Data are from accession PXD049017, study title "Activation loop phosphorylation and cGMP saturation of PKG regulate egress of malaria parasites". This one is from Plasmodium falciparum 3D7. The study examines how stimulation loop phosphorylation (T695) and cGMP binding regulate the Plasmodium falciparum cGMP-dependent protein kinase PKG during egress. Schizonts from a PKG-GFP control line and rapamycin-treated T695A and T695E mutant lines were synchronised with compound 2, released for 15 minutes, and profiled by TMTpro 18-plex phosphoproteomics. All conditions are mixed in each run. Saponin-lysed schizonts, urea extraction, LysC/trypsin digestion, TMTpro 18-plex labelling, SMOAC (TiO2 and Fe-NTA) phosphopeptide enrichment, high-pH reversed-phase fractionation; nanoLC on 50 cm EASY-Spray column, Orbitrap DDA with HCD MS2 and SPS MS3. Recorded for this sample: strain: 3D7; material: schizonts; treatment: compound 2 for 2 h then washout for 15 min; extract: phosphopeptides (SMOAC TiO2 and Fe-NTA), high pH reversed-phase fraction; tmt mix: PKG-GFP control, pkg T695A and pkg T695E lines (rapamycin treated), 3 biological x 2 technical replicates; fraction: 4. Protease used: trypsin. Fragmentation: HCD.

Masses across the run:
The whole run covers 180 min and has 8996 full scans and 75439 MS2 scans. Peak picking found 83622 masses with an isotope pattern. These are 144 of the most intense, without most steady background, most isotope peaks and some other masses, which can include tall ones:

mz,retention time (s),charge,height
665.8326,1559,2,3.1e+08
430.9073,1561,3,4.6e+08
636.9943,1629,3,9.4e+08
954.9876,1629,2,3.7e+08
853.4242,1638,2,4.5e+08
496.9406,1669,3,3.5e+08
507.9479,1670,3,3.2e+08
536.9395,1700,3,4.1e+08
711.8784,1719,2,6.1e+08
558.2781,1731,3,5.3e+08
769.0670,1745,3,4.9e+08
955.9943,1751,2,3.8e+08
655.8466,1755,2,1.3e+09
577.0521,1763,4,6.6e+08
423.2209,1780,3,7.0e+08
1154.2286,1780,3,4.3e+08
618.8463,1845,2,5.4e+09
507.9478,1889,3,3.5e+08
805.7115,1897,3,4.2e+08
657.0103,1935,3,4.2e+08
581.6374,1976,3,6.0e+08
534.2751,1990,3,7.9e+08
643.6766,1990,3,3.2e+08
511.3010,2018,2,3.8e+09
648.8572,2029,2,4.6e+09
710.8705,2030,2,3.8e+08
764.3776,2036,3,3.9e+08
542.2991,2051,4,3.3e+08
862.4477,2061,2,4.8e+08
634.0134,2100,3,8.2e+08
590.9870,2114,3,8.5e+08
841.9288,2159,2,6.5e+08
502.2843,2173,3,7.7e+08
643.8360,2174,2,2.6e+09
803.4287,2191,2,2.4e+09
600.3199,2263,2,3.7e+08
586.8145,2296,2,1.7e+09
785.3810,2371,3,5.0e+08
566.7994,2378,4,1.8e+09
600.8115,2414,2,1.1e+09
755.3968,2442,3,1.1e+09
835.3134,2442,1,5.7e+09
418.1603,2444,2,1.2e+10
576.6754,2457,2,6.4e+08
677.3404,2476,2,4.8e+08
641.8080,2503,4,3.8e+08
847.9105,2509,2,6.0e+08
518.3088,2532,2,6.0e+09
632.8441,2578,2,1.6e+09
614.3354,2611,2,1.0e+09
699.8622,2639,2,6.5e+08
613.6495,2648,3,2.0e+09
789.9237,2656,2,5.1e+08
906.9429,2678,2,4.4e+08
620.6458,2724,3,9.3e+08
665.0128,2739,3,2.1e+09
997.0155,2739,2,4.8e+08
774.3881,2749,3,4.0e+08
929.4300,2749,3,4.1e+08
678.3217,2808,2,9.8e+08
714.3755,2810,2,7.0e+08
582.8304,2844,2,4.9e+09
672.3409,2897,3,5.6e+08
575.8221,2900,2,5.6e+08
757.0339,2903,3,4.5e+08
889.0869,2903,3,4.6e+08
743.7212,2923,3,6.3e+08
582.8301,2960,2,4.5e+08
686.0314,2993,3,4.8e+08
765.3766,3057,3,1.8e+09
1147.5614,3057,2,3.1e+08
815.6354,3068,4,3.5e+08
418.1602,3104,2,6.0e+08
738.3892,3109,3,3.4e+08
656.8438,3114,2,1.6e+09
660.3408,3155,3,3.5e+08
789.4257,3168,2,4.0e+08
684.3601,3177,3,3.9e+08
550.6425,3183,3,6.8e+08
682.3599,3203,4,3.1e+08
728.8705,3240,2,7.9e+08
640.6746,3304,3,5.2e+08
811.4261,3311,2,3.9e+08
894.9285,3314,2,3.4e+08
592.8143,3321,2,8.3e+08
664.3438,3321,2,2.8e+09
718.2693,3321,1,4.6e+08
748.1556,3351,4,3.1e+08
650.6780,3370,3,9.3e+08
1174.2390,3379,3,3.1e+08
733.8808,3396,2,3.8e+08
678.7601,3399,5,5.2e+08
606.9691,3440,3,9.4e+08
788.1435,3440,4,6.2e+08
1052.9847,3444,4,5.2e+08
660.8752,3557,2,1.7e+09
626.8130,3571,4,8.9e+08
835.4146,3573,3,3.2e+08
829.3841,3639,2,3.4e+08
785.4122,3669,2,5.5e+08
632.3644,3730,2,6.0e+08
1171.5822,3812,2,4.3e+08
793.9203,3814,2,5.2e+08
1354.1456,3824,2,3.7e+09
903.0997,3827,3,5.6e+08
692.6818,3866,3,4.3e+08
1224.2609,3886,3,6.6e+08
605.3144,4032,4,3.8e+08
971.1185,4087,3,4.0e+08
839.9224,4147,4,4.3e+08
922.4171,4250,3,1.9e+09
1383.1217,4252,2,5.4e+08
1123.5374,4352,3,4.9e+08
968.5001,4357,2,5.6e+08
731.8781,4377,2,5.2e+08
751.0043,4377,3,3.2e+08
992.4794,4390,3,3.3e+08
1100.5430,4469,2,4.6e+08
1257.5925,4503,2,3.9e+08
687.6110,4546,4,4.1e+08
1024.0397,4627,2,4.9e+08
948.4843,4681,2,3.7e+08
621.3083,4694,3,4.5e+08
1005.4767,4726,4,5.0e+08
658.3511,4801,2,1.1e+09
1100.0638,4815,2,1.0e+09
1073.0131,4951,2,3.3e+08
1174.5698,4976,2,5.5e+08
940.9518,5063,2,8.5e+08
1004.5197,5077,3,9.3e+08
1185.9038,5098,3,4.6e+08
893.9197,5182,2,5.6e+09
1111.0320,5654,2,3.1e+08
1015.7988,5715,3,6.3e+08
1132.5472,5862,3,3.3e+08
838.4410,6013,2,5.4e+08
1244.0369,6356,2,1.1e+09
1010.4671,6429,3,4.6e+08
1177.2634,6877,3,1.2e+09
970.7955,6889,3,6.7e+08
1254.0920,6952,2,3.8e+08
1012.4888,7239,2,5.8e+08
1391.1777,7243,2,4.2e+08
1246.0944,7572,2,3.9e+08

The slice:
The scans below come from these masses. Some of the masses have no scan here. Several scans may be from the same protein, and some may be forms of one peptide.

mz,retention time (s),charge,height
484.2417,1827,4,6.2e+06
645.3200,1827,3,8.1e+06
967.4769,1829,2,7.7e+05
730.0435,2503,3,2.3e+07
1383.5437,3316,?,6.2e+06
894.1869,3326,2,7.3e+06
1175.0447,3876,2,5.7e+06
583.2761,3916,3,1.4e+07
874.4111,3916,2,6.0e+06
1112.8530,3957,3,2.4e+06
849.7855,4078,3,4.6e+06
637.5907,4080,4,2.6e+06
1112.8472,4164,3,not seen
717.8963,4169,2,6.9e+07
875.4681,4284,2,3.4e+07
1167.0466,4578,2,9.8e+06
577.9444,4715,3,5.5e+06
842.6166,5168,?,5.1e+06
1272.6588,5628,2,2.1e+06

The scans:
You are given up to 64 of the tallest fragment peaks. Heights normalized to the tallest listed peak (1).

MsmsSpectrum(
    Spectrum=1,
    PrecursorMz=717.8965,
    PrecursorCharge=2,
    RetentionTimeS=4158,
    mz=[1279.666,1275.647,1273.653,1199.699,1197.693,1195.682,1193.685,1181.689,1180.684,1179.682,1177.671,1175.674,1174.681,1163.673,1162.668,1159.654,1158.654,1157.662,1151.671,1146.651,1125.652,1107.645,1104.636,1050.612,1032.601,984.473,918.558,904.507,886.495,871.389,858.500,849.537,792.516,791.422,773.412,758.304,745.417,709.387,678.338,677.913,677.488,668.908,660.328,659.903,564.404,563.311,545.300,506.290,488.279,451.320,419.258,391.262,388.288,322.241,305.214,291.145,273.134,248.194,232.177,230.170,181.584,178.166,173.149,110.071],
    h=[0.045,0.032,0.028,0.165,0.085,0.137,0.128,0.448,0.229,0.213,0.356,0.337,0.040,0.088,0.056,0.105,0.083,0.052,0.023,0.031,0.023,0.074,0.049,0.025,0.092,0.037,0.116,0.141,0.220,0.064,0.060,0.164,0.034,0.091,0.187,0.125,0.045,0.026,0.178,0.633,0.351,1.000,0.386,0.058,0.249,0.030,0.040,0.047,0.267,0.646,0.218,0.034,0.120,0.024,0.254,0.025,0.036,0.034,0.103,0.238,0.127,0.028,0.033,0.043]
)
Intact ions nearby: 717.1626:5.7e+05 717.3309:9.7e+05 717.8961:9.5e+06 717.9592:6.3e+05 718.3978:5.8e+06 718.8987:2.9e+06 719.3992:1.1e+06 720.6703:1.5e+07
Leading candidate: [TMTpro]-NS[Phospho]GDLLK[TMTpro], probability 99%
Interpreted peaks:
668.91	prec-H3PO4++
451.32	y1
660.33	b4-H3PO4
677.49	y3
488.28	b2-H3PO4
305.21	intact tag
564.40	y2
886.50	b6-H3PO4
419.26	b1
773.41	b5-H3PO4
849.54	y5
758.30	b4
918.56	y6-H3PO4
871.39	b5
545.30	b3-H3PO4
984.47	b6
792.52	y4
391.26	a1
709.39	prec-NH3++

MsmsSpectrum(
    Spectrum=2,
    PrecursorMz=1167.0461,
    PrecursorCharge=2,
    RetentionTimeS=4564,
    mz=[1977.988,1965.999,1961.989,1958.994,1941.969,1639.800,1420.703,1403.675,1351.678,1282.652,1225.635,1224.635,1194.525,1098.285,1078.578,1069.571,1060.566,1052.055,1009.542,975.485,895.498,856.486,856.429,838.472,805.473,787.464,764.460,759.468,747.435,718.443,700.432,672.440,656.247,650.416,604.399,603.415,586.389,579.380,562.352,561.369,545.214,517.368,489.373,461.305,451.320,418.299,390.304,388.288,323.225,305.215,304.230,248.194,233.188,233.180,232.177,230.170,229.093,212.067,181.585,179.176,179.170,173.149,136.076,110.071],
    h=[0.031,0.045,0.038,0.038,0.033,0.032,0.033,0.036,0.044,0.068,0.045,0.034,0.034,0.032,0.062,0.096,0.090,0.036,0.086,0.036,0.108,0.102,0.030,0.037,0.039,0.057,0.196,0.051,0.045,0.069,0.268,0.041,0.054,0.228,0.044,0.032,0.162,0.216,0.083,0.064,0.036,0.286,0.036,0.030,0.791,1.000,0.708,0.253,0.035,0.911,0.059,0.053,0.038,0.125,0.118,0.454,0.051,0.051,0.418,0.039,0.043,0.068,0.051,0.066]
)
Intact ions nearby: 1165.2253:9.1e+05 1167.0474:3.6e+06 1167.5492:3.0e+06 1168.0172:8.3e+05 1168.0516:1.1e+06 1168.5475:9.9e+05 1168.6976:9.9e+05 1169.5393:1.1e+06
Leading candidate: [TMTpro]-IVSNS[Phospho]S[Phospho]GTNNMNAQK[TMTpro], probability 85%; else [TMTpro]-IVSNSS[Phospho]GT[Phospho]NNMNAQK[TMTpro], probability 10%
Interpreted peaks under the best match:
418.30	b1
305.22	intact tag
451.32	y1
390.30	a1
517.37	b2
700.43	b4-H2O
650.42	y3
579.38	y2
764.46	y4
586.39	b3-H2O
895.50	y5
1009.54	y6
562.35	y2-NH3
718.44	b4
561.37	y2-H2O
787.46	b5-H3PO4
229.09	int(NN)
1225.64	y8 13C
747.44	y4-NH3
604.40	b3
489.37	a2
1224.64	y8

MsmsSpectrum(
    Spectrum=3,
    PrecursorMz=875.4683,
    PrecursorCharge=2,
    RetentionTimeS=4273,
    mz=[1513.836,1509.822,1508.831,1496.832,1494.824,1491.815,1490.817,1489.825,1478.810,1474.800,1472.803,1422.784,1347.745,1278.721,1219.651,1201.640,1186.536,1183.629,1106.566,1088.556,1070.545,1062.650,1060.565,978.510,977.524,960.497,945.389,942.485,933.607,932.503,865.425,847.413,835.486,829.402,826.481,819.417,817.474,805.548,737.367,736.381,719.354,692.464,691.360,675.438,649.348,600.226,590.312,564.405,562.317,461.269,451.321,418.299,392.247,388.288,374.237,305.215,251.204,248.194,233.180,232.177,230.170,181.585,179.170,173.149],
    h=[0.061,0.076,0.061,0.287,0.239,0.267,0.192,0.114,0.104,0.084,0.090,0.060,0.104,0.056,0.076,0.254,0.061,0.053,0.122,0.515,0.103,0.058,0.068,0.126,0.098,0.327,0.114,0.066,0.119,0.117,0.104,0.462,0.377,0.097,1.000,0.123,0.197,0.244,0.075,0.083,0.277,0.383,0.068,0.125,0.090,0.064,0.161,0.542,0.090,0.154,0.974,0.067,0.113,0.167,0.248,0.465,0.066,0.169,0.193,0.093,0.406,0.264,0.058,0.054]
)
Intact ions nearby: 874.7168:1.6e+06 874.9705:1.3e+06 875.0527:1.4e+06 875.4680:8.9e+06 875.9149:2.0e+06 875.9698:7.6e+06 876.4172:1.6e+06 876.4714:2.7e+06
Leading candidate: [TMTpro]-S[Phospho]SEEQLQIK[TMTpro], probability 60%; else [TMTpro]-SS[Phospho]EEQLQIK[TMTpro], probability 40%
Interpreted peaks under the best match:
826.48	prec-H3PO4++
451.32	y1
564.41	y2
1088.56	b7-H3PO4
305.22	intact tag
847.41	b5-H3PO4
692.46	y3
960.50	b6-H3PO4
719.35	b4-H3PO4
1201.64	b8-H3PO4
805.55	y4
590.31	b3-H3PO4
461.27	b2-H3PO4
675.44	y3-NH3
933.61	y5
945.39	b5
1186.54	b7
1062.65	y6
1278.72	y8

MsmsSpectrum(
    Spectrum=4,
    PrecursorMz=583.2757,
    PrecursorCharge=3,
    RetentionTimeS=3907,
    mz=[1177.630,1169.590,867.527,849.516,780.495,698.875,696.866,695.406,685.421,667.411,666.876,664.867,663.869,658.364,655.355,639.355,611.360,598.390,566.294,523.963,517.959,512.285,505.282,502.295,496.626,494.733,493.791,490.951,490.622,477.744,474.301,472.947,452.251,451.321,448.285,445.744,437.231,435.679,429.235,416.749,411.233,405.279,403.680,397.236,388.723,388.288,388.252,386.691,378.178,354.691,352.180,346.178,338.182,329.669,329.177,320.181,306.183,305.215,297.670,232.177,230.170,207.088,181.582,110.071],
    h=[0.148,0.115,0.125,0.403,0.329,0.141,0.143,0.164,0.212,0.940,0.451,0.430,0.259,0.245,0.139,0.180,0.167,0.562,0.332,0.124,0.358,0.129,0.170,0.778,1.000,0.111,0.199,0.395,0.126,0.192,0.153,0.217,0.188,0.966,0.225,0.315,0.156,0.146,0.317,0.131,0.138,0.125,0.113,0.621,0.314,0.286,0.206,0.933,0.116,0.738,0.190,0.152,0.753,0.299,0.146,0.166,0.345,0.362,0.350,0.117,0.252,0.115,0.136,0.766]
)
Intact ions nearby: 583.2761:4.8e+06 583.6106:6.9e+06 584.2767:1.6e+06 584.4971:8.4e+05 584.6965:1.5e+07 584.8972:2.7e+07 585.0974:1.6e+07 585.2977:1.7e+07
Leading candidate: [TMTpro]-M[Oxidation]NHS[Phospho]LS[Phospho]FK[TMTpro], probability 99%
Interpreted peaks:
451.32	y1
667.41	y3-H3PO4
386.69	b4-H3PO4++
502.30	b2-CH4SO
110.07	H immonium
598.39	y2
305.22	intact tag
566.29	b2
780.50	y4-H3PO4
352.18	b3++
452.25	b1
639.36	b3-CH4SO
435.68	b4++

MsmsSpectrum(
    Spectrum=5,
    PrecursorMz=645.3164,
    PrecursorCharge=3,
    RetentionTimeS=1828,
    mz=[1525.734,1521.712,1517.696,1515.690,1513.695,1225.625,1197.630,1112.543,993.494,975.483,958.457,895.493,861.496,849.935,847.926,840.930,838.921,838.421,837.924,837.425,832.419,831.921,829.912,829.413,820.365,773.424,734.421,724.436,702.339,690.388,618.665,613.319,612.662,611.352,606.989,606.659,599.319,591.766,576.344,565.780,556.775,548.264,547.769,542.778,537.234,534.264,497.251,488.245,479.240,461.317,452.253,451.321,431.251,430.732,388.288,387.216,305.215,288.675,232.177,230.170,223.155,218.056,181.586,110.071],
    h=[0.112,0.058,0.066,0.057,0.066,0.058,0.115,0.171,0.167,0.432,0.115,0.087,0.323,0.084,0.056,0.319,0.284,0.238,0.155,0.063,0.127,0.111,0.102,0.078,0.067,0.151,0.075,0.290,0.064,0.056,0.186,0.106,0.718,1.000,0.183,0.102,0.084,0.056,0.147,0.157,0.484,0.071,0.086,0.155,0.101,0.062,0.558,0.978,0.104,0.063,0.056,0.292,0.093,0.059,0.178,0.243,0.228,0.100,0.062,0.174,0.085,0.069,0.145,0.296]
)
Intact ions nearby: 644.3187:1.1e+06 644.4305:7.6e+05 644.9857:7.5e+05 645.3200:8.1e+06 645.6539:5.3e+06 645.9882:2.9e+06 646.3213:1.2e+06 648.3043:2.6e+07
Leading candidate: [TMTpro]-RDNT[Phospho]SDHIC[Carbamidomethyl]K[TMTpro], probability 85%
Interpreted peaks:
611.35	y2
488.25	b6-H3PO4++
612.66	prec-H3PO4+++
556.78	b7-H3PO4++
975.48	b6-H3PO4
861.50	y4
110.07	H immonium
451.32	y1
724.44	y3
387.22	b4-H3PO4++
305.22	intact tag
1112.54	b7-H3PO4
773.42	b4-H3PO4
576.34	b2
613.32	b8-H3PO4++
537.23	b6++
288.68	b2++
431.25	y4++
461.32	b1
430.73	b5-H3PO4++
1225.63	b8-H3PO4
690.39	b3

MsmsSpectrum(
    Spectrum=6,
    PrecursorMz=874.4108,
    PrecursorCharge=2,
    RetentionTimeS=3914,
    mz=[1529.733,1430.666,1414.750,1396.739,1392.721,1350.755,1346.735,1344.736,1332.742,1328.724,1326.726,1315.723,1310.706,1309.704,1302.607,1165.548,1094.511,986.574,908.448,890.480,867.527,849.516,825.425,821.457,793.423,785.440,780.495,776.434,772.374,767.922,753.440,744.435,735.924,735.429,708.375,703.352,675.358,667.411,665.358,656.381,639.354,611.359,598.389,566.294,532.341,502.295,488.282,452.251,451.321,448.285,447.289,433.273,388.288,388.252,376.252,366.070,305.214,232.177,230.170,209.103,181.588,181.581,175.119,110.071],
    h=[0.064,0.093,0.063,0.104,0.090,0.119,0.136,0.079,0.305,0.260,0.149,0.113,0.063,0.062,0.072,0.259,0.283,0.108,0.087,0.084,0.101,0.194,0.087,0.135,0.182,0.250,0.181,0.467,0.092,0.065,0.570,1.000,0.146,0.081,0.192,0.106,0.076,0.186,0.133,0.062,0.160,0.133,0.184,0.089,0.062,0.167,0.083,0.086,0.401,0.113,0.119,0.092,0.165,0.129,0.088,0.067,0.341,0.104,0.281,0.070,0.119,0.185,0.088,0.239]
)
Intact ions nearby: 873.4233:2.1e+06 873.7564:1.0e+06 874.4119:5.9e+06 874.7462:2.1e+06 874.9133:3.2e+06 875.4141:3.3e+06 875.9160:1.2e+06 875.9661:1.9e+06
The same neutral mass as scan 4, at another charge and at about the same time. Shared peaks include scan 4's b1, b2, y1 and y2.
Leading candidate: [TMTpro]-M[Oxidation]NHS[Phospho]LS[Phospho]FK[TMTpro], probability 99%
Interpreted peaks:
451.32	y1
305.21	intact tag
110.07	H immonium
667.41	y3-H3PO4
598.39	y2
780.50	y4-H3PO4
502.30	b2-CH4SO
639.35	b3-CH4SO
703.35	b3
772.37	b4-H3PO4
566.29	b2
825.43	prec-H3PO4++
452.25	b1
675.36	a3

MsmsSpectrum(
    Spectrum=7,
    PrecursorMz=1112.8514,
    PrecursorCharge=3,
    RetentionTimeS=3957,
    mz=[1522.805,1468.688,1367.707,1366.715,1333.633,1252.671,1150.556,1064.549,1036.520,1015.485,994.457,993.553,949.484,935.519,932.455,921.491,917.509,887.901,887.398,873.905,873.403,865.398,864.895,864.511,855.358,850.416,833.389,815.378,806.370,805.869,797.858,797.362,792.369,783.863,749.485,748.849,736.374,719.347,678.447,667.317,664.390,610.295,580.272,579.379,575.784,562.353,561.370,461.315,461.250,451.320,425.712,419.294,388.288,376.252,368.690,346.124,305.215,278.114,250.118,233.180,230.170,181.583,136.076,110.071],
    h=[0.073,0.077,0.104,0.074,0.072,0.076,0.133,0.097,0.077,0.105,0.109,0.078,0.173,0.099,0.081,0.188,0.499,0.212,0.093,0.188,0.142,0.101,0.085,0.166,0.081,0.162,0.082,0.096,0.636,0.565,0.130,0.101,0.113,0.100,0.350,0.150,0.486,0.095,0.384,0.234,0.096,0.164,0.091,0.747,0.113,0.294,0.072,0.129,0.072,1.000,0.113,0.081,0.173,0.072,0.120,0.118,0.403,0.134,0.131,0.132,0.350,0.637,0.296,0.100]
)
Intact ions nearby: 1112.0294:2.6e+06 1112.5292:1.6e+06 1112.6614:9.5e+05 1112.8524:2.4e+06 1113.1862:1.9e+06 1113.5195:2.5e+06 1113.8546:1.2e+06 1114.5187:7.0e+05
Leading candidate: [TMTpro]-RC[Carbamidomethyl]DNVSNS[Phospho]NYNYVNGTTEDAVQK[TMTpro], probability 99%
Interpreted peaks:
451.32	y1
579.38	y2
806.37	b11-H3PO4++ 13C
805.87	b11-H3PO4++
736.37	b3
305.22	intact tag
678.45	y3
749.49	y4
136.08	Y immonium
562.35	y2-NH3
667.32	b9-H3PO4++
921.49	a5
949.48	b5
864.51	y5
610.30	b8-H3PO4++
850.42	b4
748.85	b10-H3PO4++
278.11	int(NY)
1150.56	b7
250.12	int(NY-CO)
461.32	b1
368.69	b3++
346.12	int(TED)
425.71	b4++
575.78	b7++
1367.71	y10 13C
719.35	b3-NH3
887.40	b12-H3PO4++
833.39	b4-NH3
932.46	b5-NH3
993.55	y6
1036.52	b6
1252.67	y9
1366.72	y10
561.37	y2-H2O
1333.63	b9-H3PO4

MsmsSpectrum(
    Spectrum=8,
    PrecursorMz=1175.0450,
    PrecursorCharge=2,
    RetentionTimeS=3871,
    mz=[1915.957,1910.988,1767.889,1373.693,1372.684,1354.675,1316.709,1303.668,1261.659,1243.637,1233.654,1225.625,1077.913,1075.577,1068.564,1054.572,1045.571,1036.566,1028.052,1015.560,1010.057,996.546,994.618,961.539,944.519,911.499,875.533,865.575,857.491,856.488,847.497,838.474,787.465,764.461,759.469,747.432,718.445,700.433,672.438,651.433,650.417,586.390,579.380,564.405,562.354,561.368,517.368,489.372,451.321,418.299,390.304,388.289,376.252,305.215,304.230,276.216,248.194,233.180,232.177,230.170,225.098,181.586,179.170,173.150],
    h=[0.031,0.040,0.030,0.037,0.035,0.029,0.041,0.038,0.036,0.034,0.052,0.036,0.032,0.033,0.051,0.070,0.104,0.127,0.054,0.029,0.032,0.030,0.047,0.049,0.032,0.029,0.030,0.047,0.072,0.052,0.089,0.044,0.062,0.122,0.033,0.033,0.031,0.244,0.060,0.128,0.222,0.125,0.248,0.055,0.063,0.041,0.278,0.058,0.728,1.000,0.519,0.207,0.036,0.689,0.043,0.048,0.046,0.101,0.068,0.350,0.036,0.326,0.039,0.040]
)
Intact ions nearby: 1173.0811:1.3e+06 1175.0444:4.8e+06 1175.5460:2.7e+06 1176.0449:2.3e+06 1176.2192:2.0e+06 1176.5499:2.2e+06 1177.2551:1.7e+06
Leading candidate: [TMTpro]-IVSNS[Phospho]S[Phospho]GTNNM[Oxidation]NAQK[TMTpro], probability 45%; else [TMTpro]-IVSNS[Phospho]SGT[Phospho]NNM[Oxidation]NAQK[TMTpro], probability 20%; else [TMTpro]-IVS[Phospho]NSS[Phospho]GTNNM[Oxidation]NAQK[TMTpro], probability 15%; else [TMTpro]-IVS[Phospho]NSSGT[Phospho]NNM[Oxidation]NAQK[TMTpro], probability 10%
Interpreted peaks under the best match:
418.30	b1
451.32	y1
305.22	intact tag
390.30	a1
517.37	b2
579.38	y2
700.43	b4-H2O
650.42	y3
586.39	b3-H2O
764.46	y4
847.50	y5-CH4SO
562.35	y2-NH3
787.47	b5-H3PO4
489.37	a2
1233.65	y9-CH4SO
961.54	y6-CH4SO
561.37	y2-H2O
747.43	y4-NH3
1075.58	y7-CH4SO
718.45	b4
911.50	y5

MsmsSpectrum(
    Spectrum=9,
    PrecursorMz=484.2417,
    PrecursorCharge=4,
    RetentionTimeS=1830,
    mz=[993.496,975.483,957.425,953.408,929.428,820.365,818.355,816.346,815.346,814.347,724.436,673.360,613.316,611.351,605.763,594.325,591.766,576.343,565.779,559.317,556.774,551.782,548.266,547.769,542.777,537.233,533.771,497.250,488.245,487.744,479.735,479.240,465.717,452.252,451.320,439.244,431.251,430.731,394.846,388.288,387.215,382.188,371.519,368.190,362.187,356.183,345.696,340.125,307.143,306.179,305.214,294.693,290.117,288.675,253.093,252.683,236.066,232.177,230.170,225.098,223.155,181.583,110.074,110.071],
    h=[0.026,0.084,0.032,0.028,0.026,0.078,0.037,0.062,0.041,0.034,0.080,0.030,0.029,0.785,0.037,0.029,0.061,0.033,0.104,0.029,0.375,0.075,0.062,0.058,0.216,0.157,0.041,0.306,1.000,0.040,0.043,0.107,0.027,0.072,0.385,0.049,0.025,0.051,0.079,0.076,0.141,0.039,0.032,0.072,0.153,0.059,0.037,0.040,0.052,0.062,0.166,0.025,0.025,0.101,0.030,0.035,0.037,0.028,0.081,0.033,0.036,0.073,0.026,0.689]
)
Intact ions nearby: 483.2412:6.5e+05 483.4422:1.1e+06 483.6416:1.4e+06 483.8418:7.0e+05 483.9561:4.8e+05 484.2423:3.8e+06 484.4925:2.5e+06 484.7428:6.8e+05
Same neutral mass as scan 5, in a different charge state and at about the same time. Shared peaks include scan 5's b2, b2++, b6++, y1, y2, y3 and y4++.
Leading candidate: [TMTpro]-RDNT[Phospho]SDHIC[Carbamidomethyl]K[TMTpro], probability 90%; else [TMTpro]-RDNTS[Phospho]DHIC[Carbamidomethyl]K[TMTpro], probability 5%
Interpreted peaks under the best match:
488.25	b6-H3PO4++
611.35	y2
110.07	H immonium
451.32	y1
556.77	b7-H3PO4++
305.21	intact tag
537.23	b6++
387.22	b4-H3PO4++
288.68	b2++
975.48	b6-H3PO4
724.44	y3
306.18	y2++
430.73	b5-H3PO4++
479.74	prec-H2O++++
340.13	int(SDH)
345.70	b3++
605.76	b7++
576.34	b2
225.10	int(DH-CO)
253.09	int(DH)
673.36	b3-NH3
594.33	y2-NH3
613.32	b8-H3PO4++
559.32	b2-NH3
431.25	y4++

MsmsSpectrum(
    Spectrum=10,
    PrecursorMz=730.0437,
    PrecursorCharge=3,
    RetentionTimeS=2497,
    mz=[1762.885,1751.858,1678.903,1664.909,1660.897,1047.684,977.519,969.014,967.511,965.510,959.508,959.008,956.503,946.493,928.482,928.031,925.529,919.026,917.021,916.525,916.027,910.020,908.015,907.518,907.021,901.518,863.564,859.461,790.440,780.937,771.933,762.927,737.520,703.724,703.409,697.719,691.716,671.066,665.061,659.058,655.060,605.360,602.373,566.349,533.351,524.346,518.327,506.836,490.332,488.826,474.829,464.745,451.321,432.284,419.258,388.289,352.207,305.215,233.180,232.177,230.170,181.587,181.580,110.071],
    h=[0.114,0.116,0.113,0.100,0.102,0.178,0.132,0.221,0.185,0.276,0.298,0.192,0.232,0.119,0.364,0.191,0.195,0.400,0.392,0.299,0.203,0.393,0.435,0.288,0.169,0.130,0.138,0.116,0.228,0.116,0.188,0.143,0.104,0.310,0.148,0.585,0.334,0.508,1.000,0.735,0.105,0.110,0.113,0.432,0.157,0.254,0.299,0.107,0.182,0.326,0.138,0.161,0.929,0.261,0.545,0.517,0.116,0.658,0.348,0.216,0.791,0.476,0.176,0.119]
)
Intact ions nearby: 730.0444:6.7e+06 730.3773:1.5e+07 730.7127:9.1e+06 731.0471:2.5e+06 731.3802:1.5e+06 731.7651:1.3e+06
Leading candidate: [TMTpro]-NVSS[Phospho]EC[Carbamidomethyl]DEK[TMTpro]K[TMTpro], probability 85%
Interpreted peaks:
451.32	y1
305.22	intact tag
419.26	b1
518.33	b2
490.33	a2
1751.86	y9-H2O
605.36	b3
506.84	y3++

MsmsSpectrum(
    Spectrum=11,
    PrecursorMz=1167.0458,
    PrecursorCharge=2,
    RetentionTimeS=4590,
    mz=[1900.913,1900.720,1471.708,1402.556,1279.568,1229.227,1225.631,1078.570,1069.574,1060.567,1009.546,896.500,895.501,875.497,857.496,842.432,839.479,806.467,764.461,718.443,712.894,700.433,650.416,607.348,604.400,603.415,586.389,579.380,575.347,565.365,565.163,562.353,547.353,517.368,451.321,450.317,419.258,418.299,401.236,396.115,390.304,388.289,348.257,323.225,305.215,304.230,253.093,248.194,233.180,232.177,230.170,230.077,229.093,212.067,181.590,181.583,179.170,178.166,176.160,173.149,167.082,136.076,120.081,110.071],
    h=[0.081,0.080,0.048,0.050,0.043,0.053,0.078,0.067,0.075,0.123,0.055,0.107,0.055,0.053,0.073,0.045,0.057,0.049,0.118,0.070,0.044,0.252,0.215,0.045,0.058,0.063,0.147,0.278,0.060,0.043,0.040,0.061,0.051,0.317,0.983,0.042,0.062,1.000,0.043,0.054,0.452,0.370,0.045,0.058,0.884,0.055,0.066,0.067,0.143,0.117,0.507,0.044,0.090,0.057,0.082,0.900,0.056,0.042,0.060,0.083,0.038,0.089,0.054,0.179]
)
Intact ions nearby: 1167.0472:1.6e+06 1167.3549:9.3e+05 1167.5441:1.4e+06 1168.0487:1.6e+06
Same precursor as scan 2 and at about the same time. The peaks in common include that scan's b3, b4, y1, y2, y3, y4, y5 and y6.
Leading candidate: [TMTpro]-IVSNS[Phospho]S[Phospho]GTNNMNAQK[TMTpro], probability 65%; else [TMTpro]-IVSNS[Phospho]SGT[Phospho]NNMNAQK[TMTpro], probability 20%; else [TMTpro]-IVSNSS[Phospho]GT[Phospho]NNMNAQK[TMTpro], probability 10%
Interpreted peaks under the best match:
418.30	b1
451.32	y1
305.22	intact tag
390.30	a1
517.37	b2
579.38	y2
700.43	b4-H2O
650.42	y3
586.39	b3-H2O
764.46	y4
229.09	int(NN)
718.44	b4
562.35	y2-NH3
604.40	b3
895.50	y5
1009.55	y6

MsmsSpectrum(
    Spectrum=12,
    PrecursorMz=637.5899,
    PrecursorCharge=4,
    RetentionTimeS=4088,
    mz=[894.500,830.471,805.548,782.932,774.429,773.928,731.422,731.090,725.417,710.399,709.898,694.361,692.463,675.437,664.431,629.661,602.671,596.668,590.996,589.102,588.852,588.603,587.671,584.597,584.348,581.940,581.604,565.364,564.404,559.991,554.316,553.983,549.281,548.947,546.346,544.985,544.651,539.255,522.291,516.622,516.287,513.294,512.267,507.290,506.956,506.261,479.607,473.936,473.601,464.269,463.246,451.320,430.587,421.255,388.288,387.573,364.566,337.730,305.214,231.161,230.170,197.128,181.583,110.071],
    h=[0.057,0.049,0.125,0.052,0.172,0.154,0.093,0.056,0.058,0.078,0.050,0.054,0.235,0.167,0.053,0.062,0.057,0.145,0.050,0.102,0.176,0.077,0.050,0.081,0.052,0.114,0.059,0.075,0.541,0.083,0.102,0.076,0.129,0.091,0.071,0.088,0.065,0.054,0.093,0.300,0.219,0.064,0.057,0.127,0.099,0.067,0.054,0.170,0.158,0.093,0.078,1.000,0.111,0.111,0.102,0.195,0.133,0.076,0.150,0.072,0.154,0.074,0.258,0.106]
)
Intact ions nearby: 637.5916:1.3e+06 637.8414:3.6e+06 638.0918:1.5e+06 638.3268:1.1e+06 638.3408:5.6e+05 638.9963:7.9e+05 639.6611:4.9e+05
Leading candidate: [TMTpro]-REK[TMTpro]S[Phospho]S[Phospho]EEQLQIK[TMTpro], probability 99%
Interpreted peaks:
451.32	y1
564.40	y2
692.46	y3
675.44	y3-NH3
305.21	intact tag
805.55	y4
581.94	b8+++ 13C
231.16	b1++
546.35	b4-H3PO4++
581.60	b8+++
694.36	b6-H3PO4++

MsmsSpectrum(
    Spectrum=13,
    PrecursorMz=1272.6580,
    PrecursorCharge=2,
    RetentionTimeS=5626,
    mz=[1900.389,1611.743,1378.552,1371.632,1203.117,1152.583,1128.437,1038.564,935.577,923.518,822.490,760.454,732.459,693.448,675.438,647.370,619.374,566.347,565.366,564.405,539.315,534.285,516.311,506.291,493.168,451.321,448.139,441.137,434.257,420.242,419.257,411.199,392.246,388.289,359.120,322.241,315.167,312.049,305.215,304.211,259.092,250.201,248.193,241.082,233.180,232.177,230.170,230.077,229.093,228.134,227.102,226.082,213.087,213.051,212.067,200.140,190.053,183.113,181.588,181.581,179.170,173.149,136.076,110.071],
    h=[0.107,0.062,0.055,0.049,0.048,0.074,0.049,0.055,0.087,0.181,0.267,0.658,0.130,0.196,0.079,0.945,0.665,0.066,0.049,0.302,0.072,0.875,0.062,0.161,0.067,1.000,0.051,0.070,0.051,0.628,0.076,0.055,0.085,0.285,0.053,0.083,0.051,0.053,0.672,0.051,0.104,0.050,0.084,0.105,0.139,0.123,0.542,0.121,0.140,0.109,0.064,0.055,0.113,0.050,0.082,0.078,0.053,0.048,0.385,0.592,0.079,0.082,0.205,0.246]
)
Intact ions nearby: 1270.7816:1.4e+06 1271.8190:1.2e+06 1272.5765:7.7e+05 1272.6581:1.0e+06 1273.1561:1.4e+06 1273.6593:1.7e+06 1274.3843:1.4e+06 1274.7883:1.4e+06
Leading candidate: [TMTpro]-DNLIYNDDNNNIEELK[TMTpro], probability 99%
Interpreted peaks:
451.32	y1
647.37	b3
534.29	b2
305.22	intact tag
619.37	a3
760.45	b4
420.24	b1
564.41	y2
822.49	y4
136.08	Y immonium
693.45	y3
923.52	b5
506.29	a2
229.09	int(NN)
732.46	a4
230.08	int(ND)
228.13	int(NL)
241.08	int(EE-H2O)
259.09	int(EE)
935.58	y5
392.25	a1
675.44	y3-H2O
200.14	int(NL-CO)
1152.58	b7

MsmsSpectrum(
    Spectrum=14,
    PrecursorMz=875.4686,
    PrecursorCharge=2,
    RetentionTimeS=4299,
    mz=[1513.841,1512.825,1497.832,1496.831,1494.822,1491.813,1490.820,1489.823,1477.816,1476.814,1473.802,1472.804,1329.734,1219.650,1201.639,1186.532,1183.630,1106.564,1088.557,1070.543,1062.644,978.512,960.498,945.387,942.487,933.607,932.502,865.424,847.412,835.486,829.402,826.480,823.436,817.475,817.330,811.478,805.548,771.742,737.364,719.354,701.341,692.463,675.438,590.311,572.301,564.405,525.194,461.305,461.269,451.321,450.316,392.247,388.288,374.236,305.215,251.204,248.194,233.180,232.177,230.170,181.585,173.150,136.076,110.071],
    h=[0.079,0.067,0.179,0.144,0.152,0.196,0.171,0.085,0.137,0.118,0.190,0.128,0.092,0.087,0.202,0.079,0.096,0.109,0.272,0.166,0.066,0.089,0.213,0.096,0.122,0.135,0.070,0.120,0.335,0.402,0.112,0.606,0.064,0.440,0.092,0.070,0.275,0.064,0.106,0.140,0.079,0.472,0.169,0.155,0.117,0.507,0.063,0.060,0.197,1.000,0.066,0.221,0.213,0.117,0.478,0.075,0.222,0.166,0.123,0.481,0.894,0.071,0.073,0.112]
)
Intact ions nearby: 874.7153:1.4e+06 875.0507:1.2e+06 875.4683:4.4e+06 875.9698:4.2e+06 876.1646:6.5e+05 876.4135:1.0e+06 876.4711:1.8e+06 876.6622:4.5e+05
Against scan 12, the neutral mass is about 797.41 Da lighter. The peaks in common include scan 12's y1, y2, y3 and y4.
Leading candidate: [TMTpro]-SS[Phospho]EEQLQIK[TMTpro], probability 95%
Interpreted peaks:
451.32	y1
826.48	prec-H3PO4++
564.41	y2
305.22	intact tag
692.46	y3
847.41	b5-H3PO4
805.55	y4
1088.56	b7-H3PO4
392.25	b1
960.50	b6-H3PO4
1201.64	b8-H3PO4
461.27	b2-H3PO4
675.44	y3-NH3
590.31	b3-H3PO4
719.35	b4-H3PO4
933.61	y5
945.39	b5
817.33	b4
1186.53	b7
1062.64	y6

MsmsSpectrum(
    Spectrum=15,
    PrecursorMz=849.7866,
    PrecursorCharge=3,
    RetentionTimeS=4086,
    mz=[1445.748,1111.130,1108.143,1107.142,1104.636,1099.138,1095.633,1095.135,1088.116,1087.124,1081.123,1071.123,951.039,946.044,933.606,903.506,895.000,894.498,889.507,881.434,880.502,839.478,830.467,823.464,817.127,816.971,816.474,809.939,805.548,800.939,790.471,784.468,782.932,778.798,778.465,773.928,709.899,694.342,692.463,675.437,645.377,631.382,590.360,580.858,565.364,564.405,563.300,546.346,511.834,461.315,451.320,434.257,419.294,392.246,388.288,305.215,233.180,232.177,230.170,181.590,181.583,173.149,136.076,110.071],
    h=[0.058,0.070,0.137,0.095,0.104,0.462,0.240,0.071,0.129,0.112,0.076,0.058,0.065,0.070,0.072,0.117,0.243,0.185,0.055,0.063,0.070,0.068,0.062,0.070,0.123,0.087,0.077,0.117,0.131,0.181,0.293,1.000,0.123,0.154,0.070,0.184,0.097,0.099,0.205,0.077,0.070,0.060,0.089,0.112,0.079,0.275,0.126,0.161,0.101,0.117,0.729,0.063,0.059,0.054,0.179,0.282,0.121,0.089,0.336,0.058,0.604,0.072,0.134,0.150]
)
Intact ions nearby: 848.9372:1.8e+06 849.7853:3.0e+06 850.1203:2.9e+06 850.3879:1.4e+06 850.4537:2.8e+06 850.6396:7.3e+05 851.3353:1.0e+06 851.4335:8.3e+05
The same neutral mass as scan 12, at another charge and at about the same time. Recurring here: that scan's y1, y2, y3 and y4.
Leading candidate: [TMTpro]-REK[TMTpro]S[Phospho]S[Phospho]EEQLQIK[TMTpro], probability 99%
Interpreted peaks:
451.32	y1
305.22	intact tag
564.41	y2
692.46	y3
546.35	b4-H3PO4++
805.55	y4
817.13	prec-H3PO4+++
461.32	b1
511.83	b3++
590.36	b2
675.44	y3-NH3
933.61	y5

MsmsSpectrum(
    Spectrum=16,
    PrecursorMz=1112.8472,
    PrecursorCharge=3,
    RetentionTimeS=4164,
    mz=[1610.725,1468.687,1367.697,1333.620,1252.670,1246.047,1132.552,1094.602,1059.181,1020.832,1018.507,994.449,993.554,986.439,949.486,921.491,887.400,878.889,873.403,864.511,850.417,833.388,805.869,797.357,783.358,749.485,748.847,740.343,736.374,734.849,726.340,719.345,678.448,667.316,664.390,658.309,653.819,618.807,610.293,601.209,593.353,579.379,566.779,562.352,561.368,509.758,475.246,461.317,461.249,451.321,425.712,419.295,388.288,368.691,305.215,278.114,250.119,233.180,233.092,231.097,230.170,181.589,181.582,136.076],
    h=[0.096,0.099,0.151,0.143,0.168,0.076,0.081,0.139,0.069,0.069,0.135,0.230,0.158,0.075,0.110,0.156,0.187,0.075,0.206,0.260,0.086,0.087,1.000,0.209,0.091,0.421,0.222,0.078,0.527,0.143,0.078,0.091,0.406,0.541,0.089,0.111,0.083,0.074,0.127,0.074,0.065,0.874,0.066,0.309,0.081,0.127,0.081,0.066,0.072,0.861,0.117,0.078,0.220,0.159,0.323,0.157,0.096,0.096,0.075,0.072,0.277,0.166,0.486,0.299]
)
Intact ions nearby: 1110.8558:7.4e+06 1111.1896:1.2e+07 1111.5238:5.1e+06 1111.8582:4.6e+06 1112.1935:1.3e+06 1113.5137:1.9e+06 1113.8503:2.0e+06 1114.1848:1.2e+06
Same precursor as scan 7, but 3 min later. A modification may sit on another residue here, which would move the fragments between the two sites. Shared peaks include scan 7's b5, y1, y2, y3, y4, y5, y6 and y9.
Leading candidate: [TMTpro]-RC[Carbamidomethyl]DNVS[Phospho]NSNYNYVNGTTEDAVQK[TMTpro], probability 90%
Interpreted peaks:
805.87	b11-H3PO4++
579.38	y2
451.32	y1
667.32	b9-H3PO4++
736.37	b3
749.49	y4
678.45	y3
305.22	intact tag
562.35	y2-NH3
136.08	Y immonium
864.51	y5
748.85	b10-H3PO4++
887.40	b12-H3PO4++
1252.67	y9
368.69	b3++
993.55	y6
278.11	int(NY)
921.49	a5
1333.62	b9-H3PO4
1094.60	y7
1018.51	b6-H3PO4
509.76	b6-H3PO4++
610.29	b8-H3PO4++
425.71	b4++
949.49	b5
250.12	int(NY-CO)
1610.73	b11-H3PO4
719.35	b3-NH3
833.39	b4-NH3
850.42	b4
561.37	y2-H2O
475.25	b5++
1132.55	b7-H3PO4
231.10	int(TE)
566.78	b7-H3PO4++
461.32	b1
593.35	a2

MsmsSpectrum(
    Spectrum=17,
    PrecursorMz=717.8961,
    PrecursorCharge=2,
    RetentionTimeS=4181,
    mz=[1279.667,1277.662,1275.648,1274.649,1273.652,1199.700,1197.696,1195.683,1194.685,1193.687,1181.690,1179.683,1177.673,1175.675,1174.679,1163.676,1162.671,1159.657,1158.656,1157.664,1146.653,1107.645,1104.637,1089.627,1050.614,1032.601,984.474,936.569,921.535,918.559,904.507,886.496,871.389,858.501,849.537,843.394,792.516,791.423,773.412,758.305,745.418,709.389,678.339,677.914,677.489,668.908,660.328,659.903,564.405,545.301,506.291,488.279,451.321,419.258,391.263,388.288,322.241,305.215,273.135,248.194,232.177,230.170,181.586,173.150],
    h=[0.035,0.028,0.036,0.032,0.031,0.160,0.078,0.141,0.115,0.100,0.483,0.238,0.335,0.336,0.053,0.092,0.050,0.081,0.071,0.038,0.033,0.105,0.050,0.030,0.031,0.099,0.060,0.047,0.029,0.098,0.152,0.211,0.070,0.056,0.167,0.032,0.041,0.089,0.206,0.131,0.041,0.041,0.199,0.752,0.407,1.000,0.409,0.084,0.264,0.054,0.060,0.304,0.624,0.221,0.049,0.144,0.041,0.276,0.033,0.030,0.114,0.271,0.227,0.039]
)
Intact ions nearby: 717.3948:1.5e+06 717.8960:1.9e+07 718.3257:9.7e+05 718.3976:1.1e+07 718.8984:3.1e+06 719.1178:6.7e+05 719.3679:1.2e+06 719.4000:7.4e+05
The same precursor as scan 1 and at about the same time. The peaks in common include scan 1's b4, b5, b6, y1, y2, y3, y4 and y5.
Leading candidate: [TMTpro]-NS[Phospho]GDLLK[TMTpro], probability 99%
Interpreted peaks:
668.91	prec-H3PO4++
451.32	y1
660.33	b4-H3PO4
677.49	y3
488.28	b2-H3PO4
305.22	intact tag
564.41	y2
419.26	b1
886.50	b6-H3PO4
773.41	b5-H3PO4
849.54	y5
758.31	b4
918.56	y6-H3PO4
871.39	b5
984.47	b6
545.30	b3-H3PO4
391.26	a1
709.39	prec-NH3++
792.52	y4
843.39	a5

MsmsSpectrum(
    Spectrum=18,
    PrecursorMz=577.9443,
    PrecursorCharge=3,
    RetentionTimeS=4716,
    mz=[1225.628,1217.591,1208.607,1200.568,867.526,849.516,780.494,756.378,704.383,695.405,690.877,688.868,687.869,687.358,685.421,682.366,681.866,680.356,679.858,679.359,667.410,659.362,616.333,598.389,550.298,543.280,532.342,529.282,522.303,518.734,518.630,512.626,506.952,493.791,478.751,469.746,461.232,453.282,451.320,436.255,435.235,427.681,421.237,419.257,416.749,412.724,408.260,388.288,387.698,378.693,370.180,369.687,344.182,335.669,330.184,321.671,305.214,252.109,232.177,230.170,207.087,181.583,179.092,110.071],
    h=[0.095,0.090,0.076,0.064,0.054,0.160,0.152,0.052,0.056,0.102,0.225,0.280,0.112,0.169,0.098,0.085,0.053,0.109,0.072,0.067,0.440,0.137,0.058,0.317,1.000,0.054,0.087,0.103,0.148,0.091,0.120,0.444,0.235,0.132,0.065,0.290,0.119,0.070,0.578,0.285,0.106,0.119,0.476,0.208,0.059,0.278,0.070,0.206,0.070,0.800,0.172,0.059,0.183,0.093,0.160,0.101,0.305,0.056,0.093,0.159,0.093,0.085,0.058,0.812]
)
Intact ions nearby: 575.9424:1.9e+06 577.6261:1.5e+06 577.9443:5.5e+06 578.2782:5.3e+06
Against scan 4, this peptide measures about 15.99 Da lighter. Shared peaks include scan 4's y1 and y2. Shifted by that mass, divided by the ion's charge: that scan's b1 to 436.26, b2 to 550.30, b3++ to 344.18, b4++ to 427.68.
Leading candidate: [TMTpro]-MNHS[Phospho]LS[Phospho]FK[TMTpro], probability 99%
Interpreted peaks:
550.30	b2
110.07	H immonium
378.69	b4-H3PO4++
451.32	y1
667.41	y3-H3PO4
598.39	y2
305.21	intact tag
436.26	b1
344.18	b3++
687.36	b3
780.49	y4-H3PO4
522.30	a2
659.36	a3
427.68	b4++
435.24	b5-H3PO4++
335.67	b3-NH3++
518.73	b6-H3PO4++
408.26	a1
252.11	int(NH)
756.38	b4-H3PO4

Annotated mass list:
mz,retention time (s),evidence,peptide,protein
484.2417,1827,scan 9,[TMTpro]-RDNT[Phospho]SDHIC[Carbamidomethyl]K[TMTpro] (site uncertain),Uncharacterized protein (Q8I5D4)
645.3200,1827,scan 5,[TMTpro]-RDNT[Phospho]SDHIC[Carbamidomethyl]K[TMTpro],Uncharacterized protein (Q8I5D4)
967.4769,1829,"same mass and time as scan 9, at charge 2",[TMTpro]-RDNT[Phospho]SDHIC[Carbamidomethyl]K[TMTpro] (site uncertain),Uncharacterized protein (Q8I5D4)
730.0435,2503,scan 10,[TMTpro]-NVSS[Phospho]EC[Carbamidomethyl]DEK[TMTpro]K[TMTpro],Uncharacterized protein (Q8I5D4)
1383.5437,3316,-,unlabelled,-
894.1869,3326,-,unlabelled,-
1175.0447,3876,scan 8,[TMTpro]-IVSNS[Phospho]S[Phospho]GTNNM[Oxidation]NAQK[TMTpro] (site uncertain),"Glutamate dehydrogenase, putative (Q8IAM0)"
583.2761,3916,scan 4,[TMTpro]-M[Oxidation]NHS[Phospho]LS[Phospho]FK[TMTpro],"Glutamate dehydrogenase, putative (Q8IAM0)"
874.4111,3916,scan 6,[TMTpro]-M[Oxidation]NHS[Phospho]LS[Phospho]FK[TMTpro],"Glutamate dehydrogenase, putative (Q8IAM0)"
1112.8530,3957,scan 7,[TMTpro]-RC[Carbamidomethyl]DNVSNS[Phospho]NYNYVNGTTEDAVQK[TMTpro],"Glutamate dehydrogenase, putative (Q8IAM0)"
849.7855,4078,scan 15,[TMTpro]-REK[TMTpro]S[Phospho]S[Phospho]EEQLQIK[TMTpro],Uncharacterized protein (Q8I5D4)
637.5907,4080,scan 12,[TMTpro]-REK[TMTpro]S[Phospho]S[Phospho]EEQLQIK[TMTpro],Uncharacterized protein (Q8I5D4)
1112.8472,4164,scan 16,[TMTpro]-RC[Carbamidomethyl]DNVS[Phospho]NSNYNYVNGTTEDAVQK[TMTpro],"Glutamate dehydrogenase, putative (Q8IAM0)"
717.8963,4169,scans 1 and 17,[TMTpro]-NS[Phospho]GDLLK[TMTpro],"Glutamate dehydrogenase, putative (Q8IAM0)"
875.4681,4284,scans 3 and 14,[TMTpro]-SS[Phospho]EEQLQIK[TMTpro],Uncharacterized protein (Q8I5D4)
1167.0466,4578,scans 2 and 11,[TMTpro]-IVSNS[Phospho]S[Phospho]GTNNMNAQK[TMTpro] (site uncertain),"Glutamate dehydrogenase, putative (Q8IAM0)"
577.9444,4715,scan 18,[TMTpro]-MNHS[Phospho]LS[Phospho]FK[TMTpro],"Glutamate dehydrogenase, putative (Q8IAM0)"
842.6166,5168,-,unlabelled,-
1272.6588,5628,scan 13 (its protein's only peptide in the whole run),[TMTpro]-DNLIYNDDNNNIEELK[TMTpro],Cytoadherence linked asexual protein 2 (O96279) (rests on one peptide)

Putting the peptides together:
- Scans 1, 2, 4, 6, 7, 8, 11, 16, 17 and 18: 4 peptides of Glutamate dehydrogenase, putative (PF3D7_0802000, Q8IAM0). These scans cover residues 459-465, 769-783, 809-831 and 1200-1207 of its 1397 residues.
- Scans 3, 5, 9, 10, 12, 14 and 15: 4 peptides of Uncharacterized protein (PF3D7_1228400, Q8I5D4). These scans cover residues 99-108, 174-185 and 192-201 of its 1401 residues.